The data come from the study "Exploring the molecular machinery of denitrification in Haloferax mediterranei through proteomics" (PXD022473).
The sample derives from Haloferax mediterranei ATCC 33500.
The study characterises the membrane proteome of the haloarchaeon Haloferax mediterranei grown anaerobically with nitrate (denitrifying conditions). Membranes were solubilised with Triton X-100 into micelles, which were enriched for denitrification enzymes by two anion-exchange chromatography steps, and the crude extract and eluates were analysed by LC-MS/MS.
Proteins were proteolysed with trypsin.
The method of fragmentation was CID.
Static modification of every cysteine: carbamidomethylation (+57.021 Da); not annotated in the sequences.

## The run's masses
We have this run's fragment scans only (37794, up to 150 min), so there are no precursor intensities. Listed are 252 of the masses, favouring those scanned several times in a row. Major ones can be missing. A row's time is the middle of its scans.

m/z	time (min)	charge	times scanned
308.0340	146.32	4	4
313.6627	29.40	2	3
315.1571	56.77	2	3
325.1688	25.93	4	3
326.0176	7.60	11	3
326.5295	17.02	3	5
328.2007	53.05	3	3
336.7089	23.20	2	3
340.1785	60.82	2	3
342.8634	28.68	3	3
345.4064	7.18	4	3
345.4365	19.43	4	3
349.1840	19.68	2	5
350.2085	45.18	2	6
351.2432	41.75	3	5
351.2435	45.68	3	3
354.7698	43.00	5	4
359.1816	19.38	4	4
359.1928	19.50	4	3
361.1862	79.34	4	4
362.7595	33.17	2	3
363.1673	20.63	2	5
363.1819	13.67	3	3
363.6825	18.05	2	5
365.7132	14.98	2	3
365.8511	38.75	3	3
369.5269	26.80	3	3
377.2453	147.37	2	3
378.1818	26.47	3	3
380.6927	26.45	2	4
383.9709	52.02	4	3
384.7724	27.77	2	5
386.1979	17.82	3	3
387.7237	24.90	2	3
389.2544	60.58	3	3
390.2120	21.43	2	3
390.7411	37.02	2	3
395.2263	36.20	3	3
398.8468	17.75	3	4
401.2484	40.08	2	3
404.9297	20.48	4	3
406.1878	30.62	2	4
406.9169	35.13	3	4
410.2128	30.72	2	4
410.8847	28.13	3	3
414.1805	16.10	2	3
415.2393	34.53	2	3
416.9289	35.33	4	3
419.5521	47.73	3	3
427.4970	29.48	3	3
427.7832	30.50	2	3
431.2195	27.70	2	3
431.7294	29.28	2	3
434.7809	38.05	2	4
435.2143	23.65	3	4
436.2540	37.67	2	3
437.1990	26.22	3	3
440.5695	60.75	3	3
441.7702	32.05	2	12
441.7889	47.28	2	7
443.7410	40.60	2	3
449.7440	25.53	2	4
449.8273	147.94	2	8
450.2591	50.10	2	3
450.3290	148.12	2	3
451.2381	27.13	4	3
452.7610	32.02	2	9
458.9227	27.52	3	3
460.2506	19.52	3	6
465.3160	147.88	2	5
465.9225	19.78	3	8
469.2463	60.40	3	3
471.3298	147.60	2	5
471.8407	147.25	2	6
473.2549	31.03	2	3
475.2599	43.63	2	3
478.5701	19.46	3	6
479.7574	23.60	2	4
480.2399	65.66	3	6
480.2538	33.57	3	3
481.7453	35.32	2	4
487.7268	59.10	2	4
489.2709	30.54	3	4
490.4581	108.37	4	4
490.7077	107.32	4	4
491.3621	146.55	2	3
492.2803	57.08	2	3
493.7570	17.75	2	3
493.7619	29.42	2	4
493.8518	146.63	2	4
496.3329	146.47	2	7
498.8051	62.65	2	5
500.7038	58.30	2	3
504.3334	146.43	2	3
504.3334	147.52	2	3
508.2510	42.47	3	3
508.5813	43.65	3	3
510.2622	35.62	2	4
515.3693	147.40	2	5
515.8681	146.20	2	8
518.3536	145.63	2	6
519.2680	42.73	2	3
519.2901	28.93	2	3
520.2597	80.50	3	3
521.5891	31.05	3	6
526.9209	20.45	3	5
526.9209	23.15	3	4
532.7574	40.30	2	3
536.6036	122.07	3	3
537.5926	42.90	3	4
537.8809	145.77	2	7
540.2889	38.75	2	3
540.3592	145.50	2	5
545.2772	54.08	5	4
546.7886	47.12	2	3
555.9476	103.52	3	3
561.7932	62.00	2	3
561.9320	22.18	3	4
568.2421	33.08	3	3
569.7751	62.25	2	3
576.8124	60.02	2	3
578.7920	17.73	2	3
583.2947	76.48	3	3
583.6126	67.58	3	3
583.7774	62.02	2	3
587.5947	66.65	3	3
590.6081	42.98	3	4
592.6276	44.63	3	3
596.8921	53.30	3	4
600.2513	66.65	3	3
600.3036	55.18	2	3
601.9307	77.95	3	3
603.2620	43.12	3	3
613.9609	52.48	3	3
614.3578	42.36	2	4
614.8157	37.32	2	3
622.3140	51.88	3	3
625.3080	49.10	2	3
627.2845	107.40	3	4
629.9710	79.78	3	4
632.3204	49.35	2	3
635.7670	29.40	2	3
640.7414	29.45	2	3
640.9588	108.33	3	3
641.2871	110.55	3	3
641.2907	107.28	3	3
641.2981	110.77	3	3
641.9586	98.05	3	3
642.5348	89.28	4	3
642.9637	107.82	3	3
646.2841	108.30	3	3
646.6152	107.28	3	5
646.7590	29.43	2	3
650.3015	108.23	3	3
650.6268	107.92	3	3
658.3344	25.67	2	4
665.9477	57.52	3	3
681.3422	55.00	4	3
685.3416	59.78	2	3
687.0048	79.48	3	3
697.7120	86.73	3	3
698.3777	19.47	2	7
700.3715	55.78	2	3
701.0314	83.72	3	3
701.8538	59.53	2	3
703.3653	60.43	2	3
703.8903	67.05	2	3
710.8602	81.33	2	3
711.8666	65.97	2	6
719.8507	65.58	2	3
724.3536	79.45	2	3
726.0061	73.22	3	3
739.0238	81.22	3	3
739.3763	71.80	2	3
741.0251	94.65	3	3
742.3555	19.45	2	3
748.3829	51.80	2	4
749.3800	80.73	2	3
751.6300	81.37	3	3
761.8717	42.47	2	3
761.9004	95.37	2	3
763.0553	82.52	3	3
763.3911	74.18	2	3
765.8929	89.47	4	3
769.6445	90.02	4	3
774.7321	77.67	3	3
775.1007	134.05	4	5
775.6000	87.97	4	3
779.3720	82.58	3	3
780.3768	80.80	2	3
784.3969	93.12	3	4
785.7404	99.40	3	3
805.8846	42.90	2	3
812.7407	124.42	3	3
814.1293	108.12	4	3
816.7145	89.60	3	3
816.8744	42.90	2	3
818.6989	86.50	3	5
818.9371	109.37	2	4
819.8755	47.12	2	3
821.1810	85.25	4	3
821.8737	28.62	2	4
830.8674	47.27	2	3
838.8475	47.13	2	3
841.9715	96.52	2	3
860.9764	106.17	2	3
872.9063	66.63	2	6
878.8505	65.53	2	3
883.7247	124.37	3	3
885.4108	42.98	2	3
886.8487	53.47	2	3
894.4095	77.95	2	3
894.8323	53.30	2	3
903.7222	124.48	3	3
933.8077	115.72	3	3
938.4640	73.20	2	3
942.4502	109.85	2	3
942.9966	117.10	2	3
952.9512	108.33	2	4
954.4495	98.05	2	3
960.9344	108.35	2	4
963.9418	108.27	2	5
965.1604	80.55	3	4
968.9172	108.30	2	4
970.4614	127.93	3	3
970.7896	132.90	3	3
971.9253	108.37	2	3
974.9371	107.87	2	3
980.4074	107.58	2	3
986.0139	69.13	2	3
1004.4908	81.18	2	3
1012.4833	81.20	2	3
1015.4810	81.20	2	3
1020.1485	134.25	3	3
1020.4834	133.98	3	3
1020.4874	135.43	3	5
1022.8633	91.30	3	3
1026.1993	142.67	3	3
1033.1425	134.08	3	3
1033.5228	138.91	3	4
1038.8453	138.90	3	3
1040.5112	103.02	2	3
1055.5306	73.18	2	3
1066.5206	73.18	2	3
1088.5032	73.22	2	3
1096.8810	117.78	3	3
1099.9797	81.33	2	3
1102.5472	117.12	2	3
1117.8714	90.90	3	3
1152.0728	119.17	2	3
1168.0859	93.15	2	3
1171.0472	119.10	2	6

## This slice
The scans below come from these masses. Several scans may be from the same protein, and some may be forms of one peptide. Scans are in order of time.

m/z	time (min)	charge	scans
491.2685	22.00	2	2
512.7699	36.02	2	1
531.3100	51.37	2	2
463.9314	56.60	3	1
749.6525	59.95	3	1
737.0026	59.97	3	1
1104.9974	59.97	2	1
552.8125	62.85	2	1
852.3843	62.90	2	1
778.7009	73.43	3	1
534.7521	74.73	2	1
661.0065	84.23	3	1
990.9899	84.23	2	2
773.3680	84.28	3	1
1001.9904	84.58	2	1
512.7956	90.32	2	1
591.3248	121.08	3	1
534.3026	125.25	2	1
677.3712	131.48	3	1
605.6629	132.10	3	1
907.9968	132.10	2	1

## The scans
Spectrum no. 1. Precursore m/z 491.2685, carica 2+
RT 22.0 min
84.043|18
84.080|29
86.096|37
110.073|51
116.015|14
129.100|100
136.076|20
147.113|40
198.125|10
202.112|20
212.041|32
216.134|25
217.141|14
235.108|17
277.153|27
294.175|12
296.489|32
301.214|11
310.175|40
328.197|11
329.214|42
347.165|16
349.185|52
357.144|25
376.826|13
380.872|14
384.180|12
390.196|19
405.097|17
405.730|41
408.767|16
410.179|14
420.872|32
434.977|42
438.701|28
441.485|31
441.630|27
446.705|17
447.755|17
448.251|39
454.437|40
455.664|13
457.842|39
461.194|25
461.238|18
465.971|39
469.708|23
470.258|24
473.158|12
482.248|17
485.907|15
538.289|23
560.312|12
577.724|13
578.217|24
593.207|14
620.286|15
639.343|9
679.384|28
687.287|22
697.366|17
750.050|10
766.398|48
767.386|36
Marked peaks: [(147.113, "y1 +K"), (310.175, "y2 +Y"), (538.289, "y4 +EV"), (766.398, "y6 +ID"), (447.755, "y7^2 +K"), (216.134, "b2 +SK"), (329.214, "b3 +I"), (198.125, "b2-H2O"), (84.043, "imm. E-H2O"), (84.080, "imm. K-NH3"), (86.096, "imm. L/I"), (136.076, "imm. Y")]
Candidate: SKIDEVYK (confident)
Protein: proline dehydrogenase (yusM, I3R1E5)

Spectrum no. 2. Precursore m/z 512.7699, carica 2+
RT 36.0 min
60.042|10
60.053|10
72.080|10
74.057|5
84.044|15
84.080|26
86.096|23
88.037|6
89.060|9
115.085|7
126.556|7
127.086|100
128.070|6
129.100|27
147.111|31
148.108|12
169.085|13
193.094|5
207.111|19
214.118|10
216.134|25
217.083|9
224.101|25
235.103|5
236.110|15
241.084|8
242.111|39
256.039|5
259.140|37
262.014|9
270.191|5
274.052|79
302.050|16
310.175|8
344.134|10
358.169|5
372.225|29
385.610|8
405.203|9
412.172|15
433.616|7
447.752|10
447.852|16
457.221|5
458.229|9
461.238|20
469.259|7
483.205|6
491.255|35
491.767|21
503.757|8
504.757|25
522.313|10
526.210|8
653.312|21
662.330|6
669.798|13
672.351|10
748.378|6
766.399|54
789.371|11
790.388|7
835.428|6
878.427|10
Relative to scan 1, the neutral mass is about 43.00 Da heavier. Shared peaks include that scan's y1, y2 and y6. Shifted by that mass, divided by the ion's charge: scan 1's b2 to 259.140, b3 to 372.225, y7^2 to 469.259.
Marked peaks: [(147.111, "y1 +K"), (310.175, "y2 +Y"), (653.312, "y5 +DEV"), (766.399, "y6 +I"), (469.259, "y7^2 +K(carb)"), (259.140, "b2 +SK(carb)"), (372.225, "b3 +I"), (878.427, "b7"), (748.378, "y6-H2O"), (242.111, "b2-NH3"), (503.757, "prec-H2O^2"), (72.080, "imm. V"), (84.044, "imm. E-H2O"), (84.080, "imm. K-NH3"), (86.096, "imm. L/I")]
Candidate: SK(carb)IDEVYK (likely); else (carb)-SKIDEVYK (unlikely)
Too few site-determining ions to place the modification firmly.
Protein: proline dehydrogenase (yusM, I3R1E5)

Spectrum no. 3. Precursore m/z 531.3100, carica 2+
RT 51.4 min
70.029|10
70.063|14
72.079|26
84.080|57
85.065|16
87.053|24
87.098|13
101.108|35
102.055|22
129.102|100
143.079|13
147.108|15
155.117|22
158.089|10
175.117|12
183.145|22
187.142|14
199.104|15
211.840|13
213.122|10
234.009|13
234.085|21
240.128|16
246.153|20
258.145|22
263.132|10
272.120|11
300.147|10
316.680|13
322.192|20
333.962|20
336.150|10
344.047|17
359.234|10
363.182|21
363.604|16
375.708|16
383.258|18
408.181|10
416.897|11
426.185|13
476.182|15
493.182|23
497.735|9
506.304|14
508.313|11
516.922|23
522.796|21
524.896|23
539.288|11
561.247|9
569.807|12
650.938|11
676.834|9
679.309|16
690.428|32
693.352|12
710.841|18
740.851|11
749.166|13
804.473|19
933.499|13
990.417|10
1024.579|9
Marked peaks: [(175.117, "y1 +R"), (359.234, "y3 +AL"), (506.304, "y4 +F"), (690.428, "y6 +AL"), (804.473, "y7 +N"), (933.499, "y8 +E"), (258.145, "b2 +KE"), (158.089, "y1-NH3"), (539.288, "b5-NH3"), (101.108, "a1"), (522.796, "prec-NH3^2"), (84.080, "imm. K-NH3"), (102.055, "imm. E")]
Candidate: KENALFALR (confident)
Protein: proline dehydrogenase (yusM, I3R1E5)

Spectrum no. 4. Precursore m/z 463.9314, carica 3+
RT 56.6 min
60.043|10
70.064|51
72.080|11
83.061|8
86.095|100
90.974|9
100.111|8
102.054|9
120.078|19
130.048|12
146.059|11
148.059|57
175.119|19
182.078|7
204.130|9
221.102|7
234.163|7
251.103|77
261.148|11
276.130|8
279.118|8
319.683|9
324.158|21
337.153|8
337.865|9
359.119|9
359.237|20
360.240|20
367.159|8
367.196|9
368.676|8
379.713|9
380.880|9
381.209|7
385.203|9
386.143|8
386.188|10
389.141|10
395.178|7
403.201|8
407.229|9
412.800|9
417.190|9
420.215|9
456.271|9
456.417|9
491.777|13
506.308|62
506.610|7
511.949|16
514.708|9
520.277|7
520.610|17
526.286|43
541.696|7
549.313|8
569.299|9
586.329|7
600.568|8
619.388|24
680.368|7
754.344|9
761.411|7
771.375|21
Marked peaks: [(175.119, "y1 +R"), (359.237, "y3 +AL"), (506.308, "y4 +F"), (619.388, "y5 +L"), (771.375, "b6"), (386.188, "b6^2"), (754.344, "b6-NH3"), (102.054, "a1"), (86.095, "imm. L/I"), (120.078, "imm. F")]
Candidate: ERK(carb)ENALFALR (unlikely)
Protein: proline dehydrogenase (yusM, I3R1E5), if the peptide is right

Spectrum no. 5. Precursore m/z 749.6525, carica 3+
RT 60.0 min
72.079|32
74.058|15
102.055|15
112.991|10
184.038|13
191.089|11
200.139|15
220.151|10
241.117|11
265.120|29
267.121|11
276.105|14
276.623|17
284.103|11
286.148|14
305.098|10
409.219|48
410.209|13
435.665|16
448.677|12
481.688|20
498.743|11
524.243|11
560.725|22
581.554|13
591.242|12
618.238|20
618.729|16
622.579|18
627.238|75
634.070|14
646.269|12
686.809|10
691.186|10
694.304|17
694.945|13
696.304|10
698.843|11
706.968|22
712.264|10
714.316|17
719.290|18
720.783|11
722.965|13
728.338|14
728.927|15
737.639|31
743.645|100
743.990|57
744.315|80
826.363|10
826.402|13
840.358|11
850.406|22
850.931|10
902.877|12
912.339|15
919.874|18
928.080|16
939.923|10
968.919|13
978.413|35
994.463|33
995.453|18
Marked peaks: none made
Candidate: unidentified

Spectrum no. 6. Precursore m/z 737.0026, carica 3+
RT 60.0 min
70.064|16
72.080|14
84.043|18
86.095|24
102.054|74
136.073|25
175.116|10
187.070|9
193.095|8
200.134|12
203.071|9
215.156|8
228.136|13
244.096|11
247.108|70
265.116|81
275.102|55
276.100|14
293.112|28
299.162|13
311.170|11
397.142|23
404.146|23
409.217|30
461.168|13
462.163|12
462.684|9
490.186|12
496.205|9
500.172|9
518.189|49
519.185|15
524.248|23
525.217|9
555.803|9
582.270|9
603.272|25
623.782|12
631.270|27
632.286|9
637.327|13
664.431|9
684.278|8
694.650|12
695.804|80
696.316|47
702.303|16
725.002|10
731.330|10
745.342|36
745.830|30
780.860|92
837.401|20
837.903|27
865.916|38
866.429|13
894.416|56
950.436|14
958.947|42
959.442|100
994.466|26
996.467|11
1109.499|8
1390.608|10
Marked peaks: [(175.116, "y1 +R"), (409.217, "y3 +YA"), (524.248, "y4 +D"), (637.327, "y5 +I"), (994.466, "y8 +PEM"), (1109.499, "y9 +D"), (623.782, "y10^2 +H"), (1390.608, "y12 +GS"), (695.804, "y12^2"), (745.342, "y13^2 +V"), (780.860, "y14^2 +A"), (837.401, "y15^2 +I"), (865.916, "y16^2 +G"), (894.416, "y17^2 +G"), (958.947, "y18^2 +E"), (293.112, "b2 +EY"), (950.436, "y18-NH3^2"), (275.102, "b2-H2O"), (404.146, "b3-H2O"), (461.168, "b4-H2O"), (518.189, "b5-H2O"), (631.270, "b6-H2O"), (702.303, "b7-H2O"), (102.054, "a1"), (265.116, "a2"), (731.330, "prec-NH3^3"), (187.070, "int. EG"), (228.136, "int. GGI"), (70.064, "imm. P"), (72.080, "imm. V"), (86.095, "imm. L/I"), (136.073, "imm. Y"), (837.903, "y15^2 13C")]
Candidate: EYEGGIAVGSHDPEMIDYAR (confident)
Protein: proline dehydrogenase (yusM, I3R1E5)

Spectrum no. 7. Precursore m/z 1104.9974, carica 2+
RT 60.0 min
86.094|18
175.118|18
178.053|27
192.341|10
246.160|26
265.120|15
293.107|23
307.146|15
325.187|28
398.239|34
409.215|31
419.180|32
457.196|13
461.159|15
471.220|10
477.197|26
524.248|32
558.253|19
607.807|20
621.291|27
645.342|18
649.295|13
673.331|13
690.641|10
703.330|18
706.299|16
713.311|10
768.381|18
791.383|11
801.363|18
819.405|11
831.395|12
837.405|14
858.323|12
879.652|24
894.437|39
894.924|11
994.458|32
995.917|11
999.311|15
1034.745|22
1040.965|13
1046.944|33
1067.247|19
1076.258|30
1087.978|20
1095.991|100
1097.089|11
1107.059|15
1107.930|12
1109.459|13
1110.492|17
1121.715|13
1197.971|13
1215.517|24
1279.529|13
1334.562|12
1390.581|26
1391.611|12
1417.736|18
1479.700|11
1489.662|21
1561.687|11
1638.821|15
The same neutral mass as scan 6, in a different charge state and at about the same time. Shared peaks include that scan's y1, y3, y4, y8, y12, y15^2 and y17^2.
Marked peaks: [(175.118, "y1 +R"), (246.160, "y2 +A"), (409.215, "y3 +Y"), (524.248, "y4 +D"), (768.381, "y6 +MI"), (994.458, "y8 +PE"), (1390.581, "y12"), (1489.662, "y13 +V"), (837.405, "y15^2 +IA"), (894.437, "y17^2 +GG"), (649.295, "b6"), (1215.517, "b12"), (461.159, "b4-H2O"), (801.363, "b8-H2O"), (265.120, "a2"), (621.291, "a6"), (1095.991, "prec-H2O^2"), (86.094, "imm. L/I")]
Candidate: EYEGGIAVGSHDPEMIDYAR (confident)
Protein: proline dehydrogenase (yusM, I3R1E5)

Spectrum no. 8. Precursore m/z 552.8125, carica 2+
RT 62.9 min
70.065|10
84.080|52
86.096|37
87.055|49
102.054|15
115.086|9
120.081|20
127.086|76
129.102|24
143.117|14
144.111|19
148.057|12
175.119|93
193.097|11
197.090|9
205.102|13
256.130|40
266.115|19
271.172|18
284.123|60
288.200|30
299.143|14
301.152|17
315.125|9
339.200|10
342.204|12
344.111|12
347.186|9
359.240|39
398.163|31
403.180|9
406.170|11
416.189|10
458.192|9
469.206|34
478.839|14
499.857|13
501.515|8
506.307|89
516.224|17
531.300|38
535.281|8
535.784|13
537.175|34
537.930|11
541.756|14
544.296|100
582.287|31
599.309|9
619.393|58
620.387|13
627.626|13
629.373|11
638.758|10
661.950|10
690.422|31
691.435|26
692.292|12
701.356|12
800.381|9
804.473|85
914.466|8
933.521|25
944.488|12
Against scan 3, this peptide measures about 43.01 Da heavier. The peaks in common include scan 3's y1, y3, y4, y6, y7 and y8. Moved by the same mass: scan 3's b2 to 301.152.
Marked peaks: [(175.119, "y1 +R"), (288.200, "y2 +L"), (359.240, "y3 +A"), (506.307, "y4 +F"), (619.393, "y5 +L"), (690.422, "y6 +A"), (804.473, "y7 +N"), (933.521, "y8 +E"), (301.152, "b2 +K(carb)E"), (599.309, "b5 +NAL"), (271.172, "y2-NH3"), (284.123, "b2-NH3"), (398.163, "b3-NH3"), (469.206, "b4-NH3"), (582.287, "b5-NH3"), (800.381, "b7-NH3"), (144.111, "a1"), (544.296, "prec-NH3^2"), (86.096, "imm. L/I"), (87.055, "imm. N"), (102.054, "imm. E"), (120.081, "imm. F")]
Candidate: K(carb)ENALFALR (likely); else (carb)-KENALFALR (unlikely)
Too few site-determining ions to place the modification firmly.
Protein: proline dehydrogenase (yusM, I3R1E5)

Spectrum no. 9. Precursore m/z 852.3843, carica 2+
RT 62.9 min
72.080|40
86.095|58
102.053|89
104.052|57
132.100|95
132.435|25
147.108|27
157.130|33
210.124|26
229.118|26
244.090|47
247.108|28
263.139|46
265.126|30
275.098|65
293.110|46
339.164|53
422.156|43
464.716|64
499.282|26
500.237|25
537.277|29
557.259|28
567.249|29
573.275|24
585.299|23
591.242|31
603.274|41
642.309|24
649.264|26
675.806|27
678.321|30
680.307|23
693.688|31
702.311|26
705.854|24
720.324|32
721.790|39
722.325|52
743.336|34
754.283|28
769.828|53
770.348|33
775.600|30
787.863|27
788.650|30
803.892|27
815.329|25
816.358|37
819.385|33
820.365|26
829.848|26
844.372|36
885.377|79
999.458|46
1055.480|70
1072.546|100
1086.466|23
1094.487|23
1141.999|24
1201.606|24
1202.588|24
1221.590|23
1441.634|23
Relative to scan 6, this peptide measures about 505.23 Da lighter. Recurring here: scan 6's b2. Moved by the same mass: that scan's y5 to 132.100 (y1 here), y12 to 885.377 (y8 here).
Marked peaks: [(132.100, "y1 +I"), (263.139, "y2 +M"), (885.377, "y8"), (1055.480, "y10 +AV"), (787.863, "y15^2"), (293.110, "b2 +EY"), (422.156, "b3 +E"), (720.324, "b7"), (819.385, "b8 +V"), (1441.634, "b14"), (275.098, "b2-H2O"), (702.311, "b7-H2O"), (102.053, "a1"), (244.090, "int. EGG"), (72.080, "imm. V"), (86.095, "imm. L/I"), (104.052, "imm. M")]
Candidate: EYEGGIAVGSHDPEMI (confident)
Protein: proline dehydrogenase (yusM, I3R1E5)

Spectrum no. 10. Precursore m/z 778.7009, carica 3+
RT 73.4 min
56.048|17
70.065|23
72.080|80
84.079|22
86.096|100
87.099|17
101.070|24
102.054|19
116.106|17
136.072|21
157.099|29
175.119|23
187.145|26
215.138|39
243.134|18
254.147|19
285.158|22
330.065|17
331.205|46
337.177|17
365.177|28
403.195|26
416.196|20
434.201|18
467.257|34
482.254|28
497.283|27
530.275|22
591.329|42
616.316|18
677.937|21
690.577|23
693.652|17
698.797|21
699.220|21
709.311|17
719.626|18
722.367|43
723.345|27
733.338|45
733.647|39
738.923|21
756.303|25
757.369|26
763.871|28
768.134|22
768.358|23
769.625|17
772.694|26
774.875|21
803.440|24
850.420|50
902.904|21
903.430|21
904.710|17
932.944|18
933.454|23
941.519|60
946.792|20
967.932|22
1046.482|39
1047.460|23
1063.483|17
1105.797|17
Marked peaks: [(175.119, "y1 +R"), (331.205, "y3 +GV"), (591.329, "y5 +LM(ox)"), (722.367, "y6 +M"), (850.420, "y7 +Q"), (482.254, "y8^2 +I"), (763.871, "y12^2"), (902.904, "y14^2 +YD"), (1046.482, "y17^2 +SAE"), (243.134, "b2 +EL"), (102.054, "a1"), (215.138, "a2"), (772.694, "prec-H2O^3"), (72.080, "imm. V"), (86.096, "imm. L/I"), (101.070, "imm. Q"), (87.099, "imm. L/I 13C")]
Candidate: ELSAEYDRDYEIQMLM(ox)GVR (probable)
Protein: proline dehydrogenase (yusM, I3R1E5)

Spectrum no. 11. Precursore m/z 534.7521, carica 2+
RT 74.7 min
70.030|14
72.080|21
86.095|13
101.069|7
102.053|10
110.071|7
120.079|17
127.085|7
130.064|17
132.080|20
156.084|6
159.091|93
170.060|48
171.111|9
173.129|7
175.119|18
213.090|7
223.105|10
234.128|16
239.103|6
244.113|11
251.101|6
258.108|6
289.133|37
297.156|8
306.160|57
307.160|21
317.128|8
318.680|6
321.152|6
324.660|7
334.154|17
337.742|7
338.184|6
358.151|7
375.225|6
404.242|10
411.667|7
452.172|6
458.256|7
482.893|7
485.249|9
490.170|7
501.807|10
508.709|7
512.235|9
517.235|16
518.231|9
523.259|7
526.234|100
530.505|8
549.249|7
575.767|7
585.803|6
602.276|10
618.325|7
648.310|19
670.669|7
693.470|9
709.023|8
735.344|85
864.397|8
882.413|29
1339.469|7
Marked peaks: [(175.119, "y1 +R"), (338.184, "y2 +Y"), (485.249, "y3 +F"), (648.310, "y4 +Y"), (324.660, "y4^2"), (735.344, "y5 +S"), (882.413, "y6 +F"), (334.154, "b2 +WF"), (321.152, "y2-NH3"), (864.397, "y6-H2O"), (306.160, "a2"), (526.234, "prec-NH3^2"), (223.105, "int. SY-CO"), (251.101, "int. SY"), (120.079, "imm. F"), (159.091, "imm. W")]
Candidate: WFSYFYR (confident)
Protein: proline dehydrogenase (yusM, I3R1E5)

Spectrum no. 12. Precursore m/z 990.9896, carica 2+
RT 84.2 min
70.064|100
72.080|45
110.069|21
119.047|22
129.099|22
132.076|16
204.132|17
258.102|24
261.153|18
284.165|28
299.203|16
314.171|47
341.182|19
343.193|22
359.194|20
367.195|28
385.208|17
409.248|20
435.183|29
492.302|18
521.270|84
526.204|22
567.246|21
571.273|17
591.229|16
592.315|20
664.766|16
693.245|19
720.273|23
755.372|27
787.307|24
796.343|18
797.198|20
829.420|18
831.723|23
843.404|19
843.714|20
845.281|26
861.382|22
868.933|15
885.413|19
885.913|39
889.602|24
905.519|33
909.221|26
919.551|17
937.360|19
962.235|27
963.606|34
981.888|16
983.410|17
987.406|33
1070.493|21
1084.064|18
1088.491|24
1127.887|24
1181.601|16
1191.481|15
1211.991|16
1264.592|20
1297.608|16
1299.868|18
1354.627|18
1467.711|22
Marked peaks: [(204.132, "y2 +GK"), (261.153, "y3 +G"), (521.270, "y5 +PY"), (592.315, "y6 +A"), (755.372, "y7 +Y"), (1297.608, "y11"), (1467.711, "y13 +GI"), (314.171, "b3 +ELA"), (385.208, "b4 +A"), (571.273, "b6 +EG"), (367.195, "b4-H2O"), (70.064, "imm. P"), (72.080, "imm. V")]
Candidate: ELAAEGIEVWQYAPYGGK (confident)
Protein: proline dehydrogenase (yusM, I3R1E5)

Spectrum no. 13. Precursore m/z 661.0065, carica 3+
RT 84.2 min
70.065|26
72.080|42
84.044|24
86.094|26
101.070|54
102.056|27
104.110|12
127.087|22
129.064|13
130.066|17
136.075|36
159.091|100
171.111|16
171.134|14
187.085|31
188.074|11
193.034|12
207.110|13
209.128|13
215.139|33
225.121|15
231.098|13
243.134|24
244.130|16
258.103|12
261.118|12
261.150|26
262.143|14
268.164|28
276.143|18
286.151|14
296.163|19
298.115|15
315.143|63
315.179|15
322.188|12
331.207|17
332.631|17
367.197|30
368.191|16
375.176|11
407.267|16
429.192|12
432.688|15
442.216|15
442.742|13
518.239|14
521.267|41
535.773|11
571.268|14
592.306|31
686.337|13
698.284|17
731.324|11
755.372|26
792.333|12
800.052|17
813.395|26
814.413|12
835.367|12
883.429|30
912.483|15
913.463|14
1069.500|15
The same neutral mass as scan 12, at another charge and at about the same time. Shared peaks include that scan's b6, y5, y6 and y7.
Marked peaks: [(521.267, "y5"), (592.306, "y6 +A"), (755.372, "y7 +Y"), (883.429, "y8 +Q"), (442.216, "y8^2"), (1069.500, "y9 +W"), (243.134, "b2 +EL"), (571.268, "b6"), (813.395, "b8 +IE"), (912.483, "b9 +V"), (244.130, "y3-NH3"), (225.121, "b2-H2O"), (296.163, "b3-H2O"), (367.197, "b4-H2O"), (102.056, "a1"), (215.139, "a2"), (171.111, "int. GI"), (315.143, "int. WQ"), (70.065, "imm. P"), (72.080, "imm. V"), (84.044, "imm. E-H2O"), (86.094, "imm. L/I"), (101.070, "imm. Q"), (136.075, "imm. Y"), (159.091, "imm. W")]
Candidate: ELAAEGIEVWQYAPYGGK (probable)
Protein: proline dehydrogenase (yusM, I3R1E5)

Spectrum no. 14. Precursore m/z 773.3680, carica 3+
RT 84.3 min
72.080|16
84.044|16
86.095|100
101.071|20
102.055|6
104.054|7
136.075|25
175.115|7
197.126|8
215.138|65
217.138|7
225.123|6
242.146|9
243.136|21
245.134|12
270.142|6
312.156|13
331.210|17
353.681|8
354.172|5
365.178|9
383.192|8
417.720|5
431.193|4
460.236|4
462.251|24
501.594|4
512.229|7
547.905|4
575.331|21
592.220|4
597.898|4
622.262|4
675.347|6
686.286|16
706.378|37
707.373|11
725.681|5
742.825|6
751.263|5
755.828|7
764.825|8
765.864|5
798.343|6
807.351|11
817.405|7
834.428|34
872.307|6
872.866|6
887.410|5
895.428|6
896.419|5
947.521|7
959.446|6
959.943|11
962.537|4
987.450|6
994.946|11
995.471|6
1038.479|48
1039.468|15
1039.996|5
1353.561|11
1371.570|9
Relative to scan 10, the neutral mass is about 16.00 Da lighter. Recurring here: scan 10's b2 and y3. Moved by the same mass, divided by the ion's charge: scan 10's y5 to 575.331, y6 to 706.378, y7 to 834.428, y17^2 to 1038.479.
Marked peaks: [(331.210, "y3 +GVR"), (462.251, "y4 +M"), (575.331, "y5 +L"), (706.378, "y6 +M"), (834.428, "y7 +Q"), (417.720, "y7^2"), (947.521, "y8 +I"), (959.446, "y15^2"), (994.946, "y16^2 +A"), (1038.479, "y17^2 +S"), (243.136, "b2 +EL"), (1371.570, "b11"), (686.286, "b11^2"), (742.825, "b12^2 +I"), (817.405, "y7-NH3"), (225.123, "b2-H2O"), (312.156, "b3-H2O"), (383.192, "b4-H2O"), (512.229, "b5-H2O"), (1353.561, "b11-H2O"), (798.343, "b13-NH3^2"), (102.055, "a1"), (215.138, "a2"), (217.138, "int. ML-CO"), (245.134, "int. ML"), (72.080, "imm. V"), (84.044, "imm. E-H2O"), (86.095, "imm. L/I"), (101.071, "imm. Q"), (104.054, "imm. M"), (136.075, "imm. Y"), (959.943, "y15^2 13C")]
Candidate: ELSAEYDRDYEIQMLMGVR (confident)
Protein: proline dehydrogenase (yusM, I3R1E5)

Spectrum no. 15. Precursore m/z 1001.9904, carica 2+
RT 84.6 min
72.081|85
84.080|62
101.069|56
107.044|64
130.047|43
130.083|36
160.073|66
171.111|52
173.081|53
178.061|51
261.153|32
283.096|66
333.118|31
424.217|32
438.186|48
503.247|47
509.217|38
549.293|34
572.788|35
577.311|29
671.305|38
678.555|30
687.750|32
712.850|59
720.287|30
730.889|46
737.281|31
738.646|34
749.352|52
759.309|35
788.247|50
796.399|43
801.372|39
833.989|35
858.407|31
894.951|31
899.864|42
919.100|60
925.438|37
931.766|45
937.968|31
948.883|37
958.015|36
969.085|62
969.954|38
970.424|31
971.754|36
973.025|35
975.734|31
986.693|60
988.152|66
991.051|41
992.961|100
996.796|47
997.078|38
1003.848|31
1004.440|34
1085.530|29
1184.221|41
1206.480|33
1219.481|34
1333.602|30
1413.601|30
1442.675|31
Marked peaks: [(261.153, "y3 +GGK"), (424.217, "y4 +Y"), (801.372, "y14-NH3^2"), (992.961, "prec-H2O^2"), (72.081, "imm. V"), (84.080, "imm. K-NH3")]
Candidate: ELAAEGIEVWQYAPYGGK with a sodium ion in place of a proton (+21.982 Da); the site is not settled (unlikely)
Protein: proline dehydrogenase (yusM, I3R1E5), if the peptide is right

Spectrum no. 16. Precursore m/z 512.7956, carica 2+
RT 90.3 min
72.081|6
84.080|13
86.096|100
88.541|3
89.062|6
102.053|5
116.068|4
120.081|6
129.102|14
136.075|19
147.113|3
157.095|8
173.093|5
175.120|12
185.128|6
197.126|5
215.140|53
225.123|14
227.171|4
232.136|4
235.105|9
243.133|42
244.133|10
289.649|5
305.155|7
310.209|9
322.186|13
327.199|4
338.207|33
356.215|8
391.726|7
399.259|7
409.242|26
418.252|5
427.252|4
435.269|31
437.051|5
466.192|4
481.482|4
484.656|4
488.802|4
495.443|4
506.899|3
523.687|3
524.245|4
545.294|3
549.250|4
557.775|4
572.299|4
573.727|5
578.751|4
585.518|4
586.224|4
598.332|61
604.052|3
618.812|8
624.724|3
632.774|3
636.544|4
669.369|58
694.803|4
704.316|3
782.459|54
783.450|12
Marked peaks: [(175.120, "y1 +R"), (322.186, "y2 +F"), (435.269, "y3 +L"), (598.332, "y4 +Y"), (669.369, "y5 +A"), (782.459, "y6 +L"), (391.726, "y6^2"), (243.133, "b2 +EL"), (356.215, "b3 +L"), (427.252, "b4 +A"), (225.123, "b2-H2O"), (338.207, "b3-H2O"), (409.242, "b4-H2O"), (572.299, "b5-H2O"), (102.053, "a1"), (215.140, "a2"), (399.259, "a4"), (185.128, "int. LA"), (235.105, "int. AY"), (86.096, "imm. L/I"), (120.081, "imm. F"), (136.075, "imm. Y")]
Candidate: ELLAYLFR (confident)
Protein: proline dehydrogenase (yusM, I3R1E5)

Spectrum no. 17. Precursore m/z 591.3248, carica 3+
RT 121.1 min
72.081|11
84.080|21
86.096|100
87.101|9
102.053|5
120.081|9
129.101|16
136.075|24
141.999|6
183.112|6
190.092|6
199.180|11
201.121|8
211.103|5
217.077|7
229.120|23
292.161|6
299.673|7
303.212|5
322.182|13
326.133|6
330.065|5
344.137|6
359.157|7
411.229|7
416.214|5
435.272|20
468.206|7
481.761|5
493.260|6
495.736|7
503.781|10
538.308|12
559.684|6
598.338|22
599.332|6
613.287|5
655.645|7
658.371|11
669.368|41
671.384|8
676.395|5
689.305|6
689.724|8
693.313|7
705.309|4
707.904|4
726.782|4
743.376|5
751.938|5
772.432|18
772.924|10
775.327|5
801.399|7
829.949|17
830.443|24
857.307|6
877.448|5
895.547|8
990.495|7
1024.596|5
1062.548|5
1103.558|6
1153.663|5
Compared with scan 16, the neutral mass is about 747.38 Da heavier. Shared peaks include scan 16's y2, y3, y4 and y5. Shifted by that mass: that scan's b2 to 990.495 (b8 here).
Marked peaks: [(322.182, "y2 +FR"), (435.272, "y3 +L"), (598.338, "y4 +Y"), (299.673, "y4^2"), (669.368, "y5 +A"), (895.547, "y7 +LL"), (1024.596, "y8 +E"), (658.371, "y10^2 +YK"), (707.904, "y11^2 +V"), (772.432, "y12^2 +E"), (829.949, "y13^2 +D"), (229.120, "b2 +ID"), (990.495, "b8"), (503.781, "y8-H2O^2"), (201.121, "a2"), (72.081, "imm. V"), (84.080, "imm. K-NH3"), (86.096, "imm. L/I"), (120.081, "imm. F"), (136.075, "imm. Y")]
Candidate: IDEVYKELLAYLFR (confident)
Protein: proline dehydrogenase (yusM, I3R1E5)

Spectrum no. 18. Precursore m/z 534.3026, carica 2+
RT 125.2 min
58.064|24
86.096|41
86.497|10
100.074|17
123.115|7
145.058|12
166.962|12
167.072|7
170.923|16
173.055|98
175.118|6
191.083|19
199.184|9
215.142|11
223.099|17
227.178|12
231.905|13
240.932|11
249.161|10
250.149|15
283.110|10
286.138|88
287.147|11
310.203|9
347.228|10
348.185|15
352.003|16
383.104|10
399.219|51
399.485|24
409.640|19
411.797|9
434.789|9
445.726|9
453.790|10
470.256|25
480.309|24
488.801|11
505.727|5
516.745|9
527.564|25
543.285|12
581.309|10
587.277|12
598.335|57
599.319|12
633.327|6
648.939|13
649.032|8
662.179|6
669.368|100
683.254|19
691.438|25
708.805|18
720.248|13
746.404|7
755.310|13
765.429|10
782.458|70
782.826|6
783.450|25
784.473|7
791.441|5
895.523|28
Relative to scan 16, the neutral mass is about 43.01 Da heavier. Recurring here: that scan's y1, y4, y5 and y6. Shifted by that mass: that scan's b3 to 399.219, b4 to 470.256.
Marked peaks: [(175.118, "y1 +R"), (598.335, "y4 +YLF"), (669.368, "y5 +A"), (782.458, "y6 +L"), (895.523, "y7 +L"), (173.055, "b1 +(carb)-E"), (286.138, "b2 +L"), (399.219, "b3 +L"), (470.256, "b4 +A"), (633.327, "b5 +Y"), (746.404, "b6 +L"), (581.309, "y4-NH3"), (765.429, "y6-NH3"), (145.058, "a1"), (86.096, "imm. L/I")]
Candidate: (carb)-ELLAYLFR (probable)
Protein: proline dehydrogenase (yusM, I3R1E5)

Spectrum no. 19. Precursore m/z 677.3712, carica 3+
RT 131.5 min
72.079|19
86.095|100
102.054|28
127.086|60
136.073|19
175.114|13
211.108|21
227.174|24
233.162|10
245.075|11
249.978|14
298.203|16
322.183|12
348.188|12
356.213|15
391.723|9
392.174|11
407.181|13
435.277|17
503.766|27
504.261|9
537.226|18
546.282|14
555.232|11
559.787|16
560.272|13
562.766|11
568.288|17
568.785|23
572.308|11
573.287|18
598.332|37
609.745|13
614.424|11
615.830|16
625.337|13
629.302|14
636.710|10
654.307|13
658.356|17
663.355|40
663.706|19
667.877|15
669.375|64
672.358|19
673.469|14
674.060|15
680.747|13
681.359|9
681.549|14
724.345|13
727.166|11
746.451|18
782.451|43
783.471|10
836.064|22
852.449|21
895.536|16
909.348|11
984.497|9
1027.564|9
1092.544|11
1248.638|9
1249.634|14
Compared with scan 18, the neutral mass is about 962.50 Da heavier. Recurring here: scan 18's y4, y5, y6 and y7. Moved by the same mass: scan 18's b2 to 1248.638 (b10 here).
Marked peaks: [(322.183, "y2 +FR"), (435.277, "y3 +L"), (598.332, "y4 +Y"), (669.375, "y5 +A"), (782.451, "y6 +L"), (895.536, "y7 +L"), (573.287, "b5"), (672.358, "b6 +V"), (503.766, "b8^2 +YK(carb)"), (568.288, "b9^2 +E"), (1248.638, "b10 +L"), (681.359, "b11^2 +L"), (615.830, "b10-H2O^2"), (348.188, "int. LAY"), (72.079, "imm. V"), (86.095, "imm. L/I"), (102.054, "imm. E"), (136.073, "imm. Y"), (568.785, "b9^2 13C")]
Candidate: SKIDEVYK(carb)ELLAYLFR (probable)
Protein: proline dehydrogenase (yusM, I3R1E5)

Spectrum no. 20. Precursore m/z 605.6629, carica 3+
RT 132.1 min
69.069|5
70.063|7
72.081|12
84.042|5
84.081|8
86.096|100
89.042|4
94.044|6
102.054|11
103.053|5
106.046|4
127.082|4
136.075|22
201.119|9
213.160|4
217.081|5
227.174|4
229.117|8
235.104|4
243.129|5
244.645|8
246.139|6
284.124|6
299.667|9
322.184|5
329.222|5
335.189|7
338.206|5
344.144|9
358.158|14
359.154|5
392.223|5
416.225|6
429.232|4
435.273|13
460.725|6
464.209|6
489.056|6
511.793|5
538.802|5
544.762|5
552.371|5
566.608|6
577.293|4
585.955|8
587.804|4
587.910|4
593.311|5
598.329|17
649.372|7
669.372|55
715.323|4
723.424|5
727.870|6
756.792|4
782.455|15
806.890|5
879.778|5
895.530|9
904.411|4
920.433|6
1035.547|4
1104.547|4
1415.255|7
Compared with scan 17, the neutral mass is about 43.01 Da heavier. Recurring here: that scan's b2, y2, y3, y4, y4^2, y5 and y7.
Marked peaks: [(322.184, "y2 +FR"), (435.273, "y3 +L"), (598.329, "y4 +Y"), (299.667, "y4^2"), (669.372, "y5 +A"), (335.189, "y5^2"), (782.455, "y6 +L"), (895.530, "y7 +L"), (229.117, "b2 +ID"), (358.158, "b3 +E"), (920.433, "b7"), (460.725, "b7^2"), (227.174, "int. LL"), (344.144, "int. DEV"), (464.209, "int. YK(carb)E"), (577.293, "int. YK(carb)EL"), (72.081, "imm. V"), (86.096, "imm. L/I"), (102.054, "imm. E"), (136.075, "imm. Y")]
Candidate: IDEVYK(carb)ELLAYLFR (probable)
Protein: proline dehydrogenase (yusM, I3R1E5)

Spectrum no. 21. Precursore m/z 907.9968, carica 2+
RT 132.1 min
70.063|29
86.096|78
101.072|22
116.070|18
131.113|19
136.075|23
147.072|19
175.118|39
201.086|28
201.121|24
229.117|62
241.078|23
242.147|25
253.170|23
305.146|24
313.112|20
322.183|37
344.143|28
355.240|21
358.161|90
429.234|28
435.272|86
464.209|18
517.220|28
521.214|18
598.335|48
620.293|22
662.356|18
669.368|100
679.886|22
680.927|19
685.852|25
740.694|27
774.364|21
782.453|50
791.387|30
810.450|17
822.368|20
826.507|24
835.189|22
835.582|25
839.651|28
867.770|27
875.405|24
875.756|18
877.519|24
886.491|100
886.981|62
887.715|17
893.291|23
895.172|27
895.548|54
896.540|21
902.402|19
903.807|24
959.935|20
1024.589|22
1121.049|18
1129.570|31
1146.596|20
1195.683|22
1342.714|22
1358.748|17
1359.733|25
The same neutral mass as scan 20, in a different charge state and at about the same time. Recurring here: that scan's b2, b3, y2, y3, y4, y5, y6 and y7.
Marked peaks: [(175.118, "y1 +R"), (322.183, "y2 +F"), (435.272, "y3 +L"), (598.335, "y4 +Y"), (669.368, "y5 +A"), (782.453, "y6 +L"), (895.548, "y7 +L"), (1024.589, "y8 +E"), (1195.683, "y9 +K(carb)"), (1358.748, "y10 +Y"), (679.886, "y10^2"), (229.117, "b2 +ID"), (358.161, "b3 +E"), (620.293, "b5 +VY"), (791.387, "b6 +K(carb)"), (1146.596, "b9 +ELL"), (774.364, "b6-NH3"), (1129.570, "b9-NH3"), (201.121, "a2"), (344.143, "int. DEV"), (86.096, "imm. L/I"), (136.075, "imm. Y")]
Candidate: IDEVYK(carb)ELLAYLFR (probable)
Protein: proline dehydrogenase (yusM, I3R1E5)

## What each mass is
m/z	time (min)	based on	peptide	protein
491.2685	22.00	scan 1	SKIDEVYK	yusM
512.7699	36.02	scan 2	SK(carb)IDEVYK (site uncertain)	yusM
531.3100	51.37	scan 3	KENALFALR	yusM
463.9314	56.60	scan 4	ERK(carb)ENALFALR (only a guess)	yusM, if the peptide is right
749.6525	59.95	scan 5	unknown	-
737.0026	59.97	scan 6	EYEGGIAVGSHDPEMIDYAR	yusM
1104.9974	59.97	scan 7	EYEGGIAVGSHDPEMIDYAR	yusM
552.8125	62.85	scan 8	K(carb)ENALFALR (site uncertain)	yusM
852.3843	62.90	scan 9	EYEGGIAVGSHDPEMI	yusM
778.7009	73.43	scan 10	ELSAEYDRDYEIQMLM(ox)GVR	yusM
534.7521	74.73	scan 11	WFSYFYR	yusM
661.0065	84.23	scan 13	ELAAEGIEVWQYAPYGGK	yusM
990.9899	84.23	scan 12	ELAAEGIEVWQYAPYGGK	yusM
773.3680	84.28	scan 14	ELSAEYDRDYEIQMLMGVR	yusM
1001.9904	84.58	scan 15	ELAAEGIEVWQYAPYGGK, carrying a sodium ion in place of a proton (+21.982 Da) at an undetermined site (only a guess)	yusM, if the peptide is right
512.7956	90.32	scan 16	ELLAYLFR	yusM
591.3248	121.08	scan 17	IDEVYKELLAYLFR	yusM
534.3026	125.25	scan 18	(carb)-ELLAYLFR	yusM
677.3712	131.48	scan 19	SKIDEVYK(carb)ELLAYLFR	yusM
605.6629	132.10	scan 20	IDEVYK(carb)ELLAYLFR	yusM
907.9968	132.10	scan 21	IDEVYK(carb)ELLAYLFR	yusM

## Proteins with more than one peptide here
- Scans 1, 2, 3, 6, 7, 8, 9, 10, 11, 12, 13, 14, 16, 17, 18, 19, 20 and 21: 10 peptides of proline dehydrogenase (yusM, I3R1E5). These scans cover residues 176-230, 236-260 and 266-274 of its 279 residues. Scans 4 and 15 may belong here too.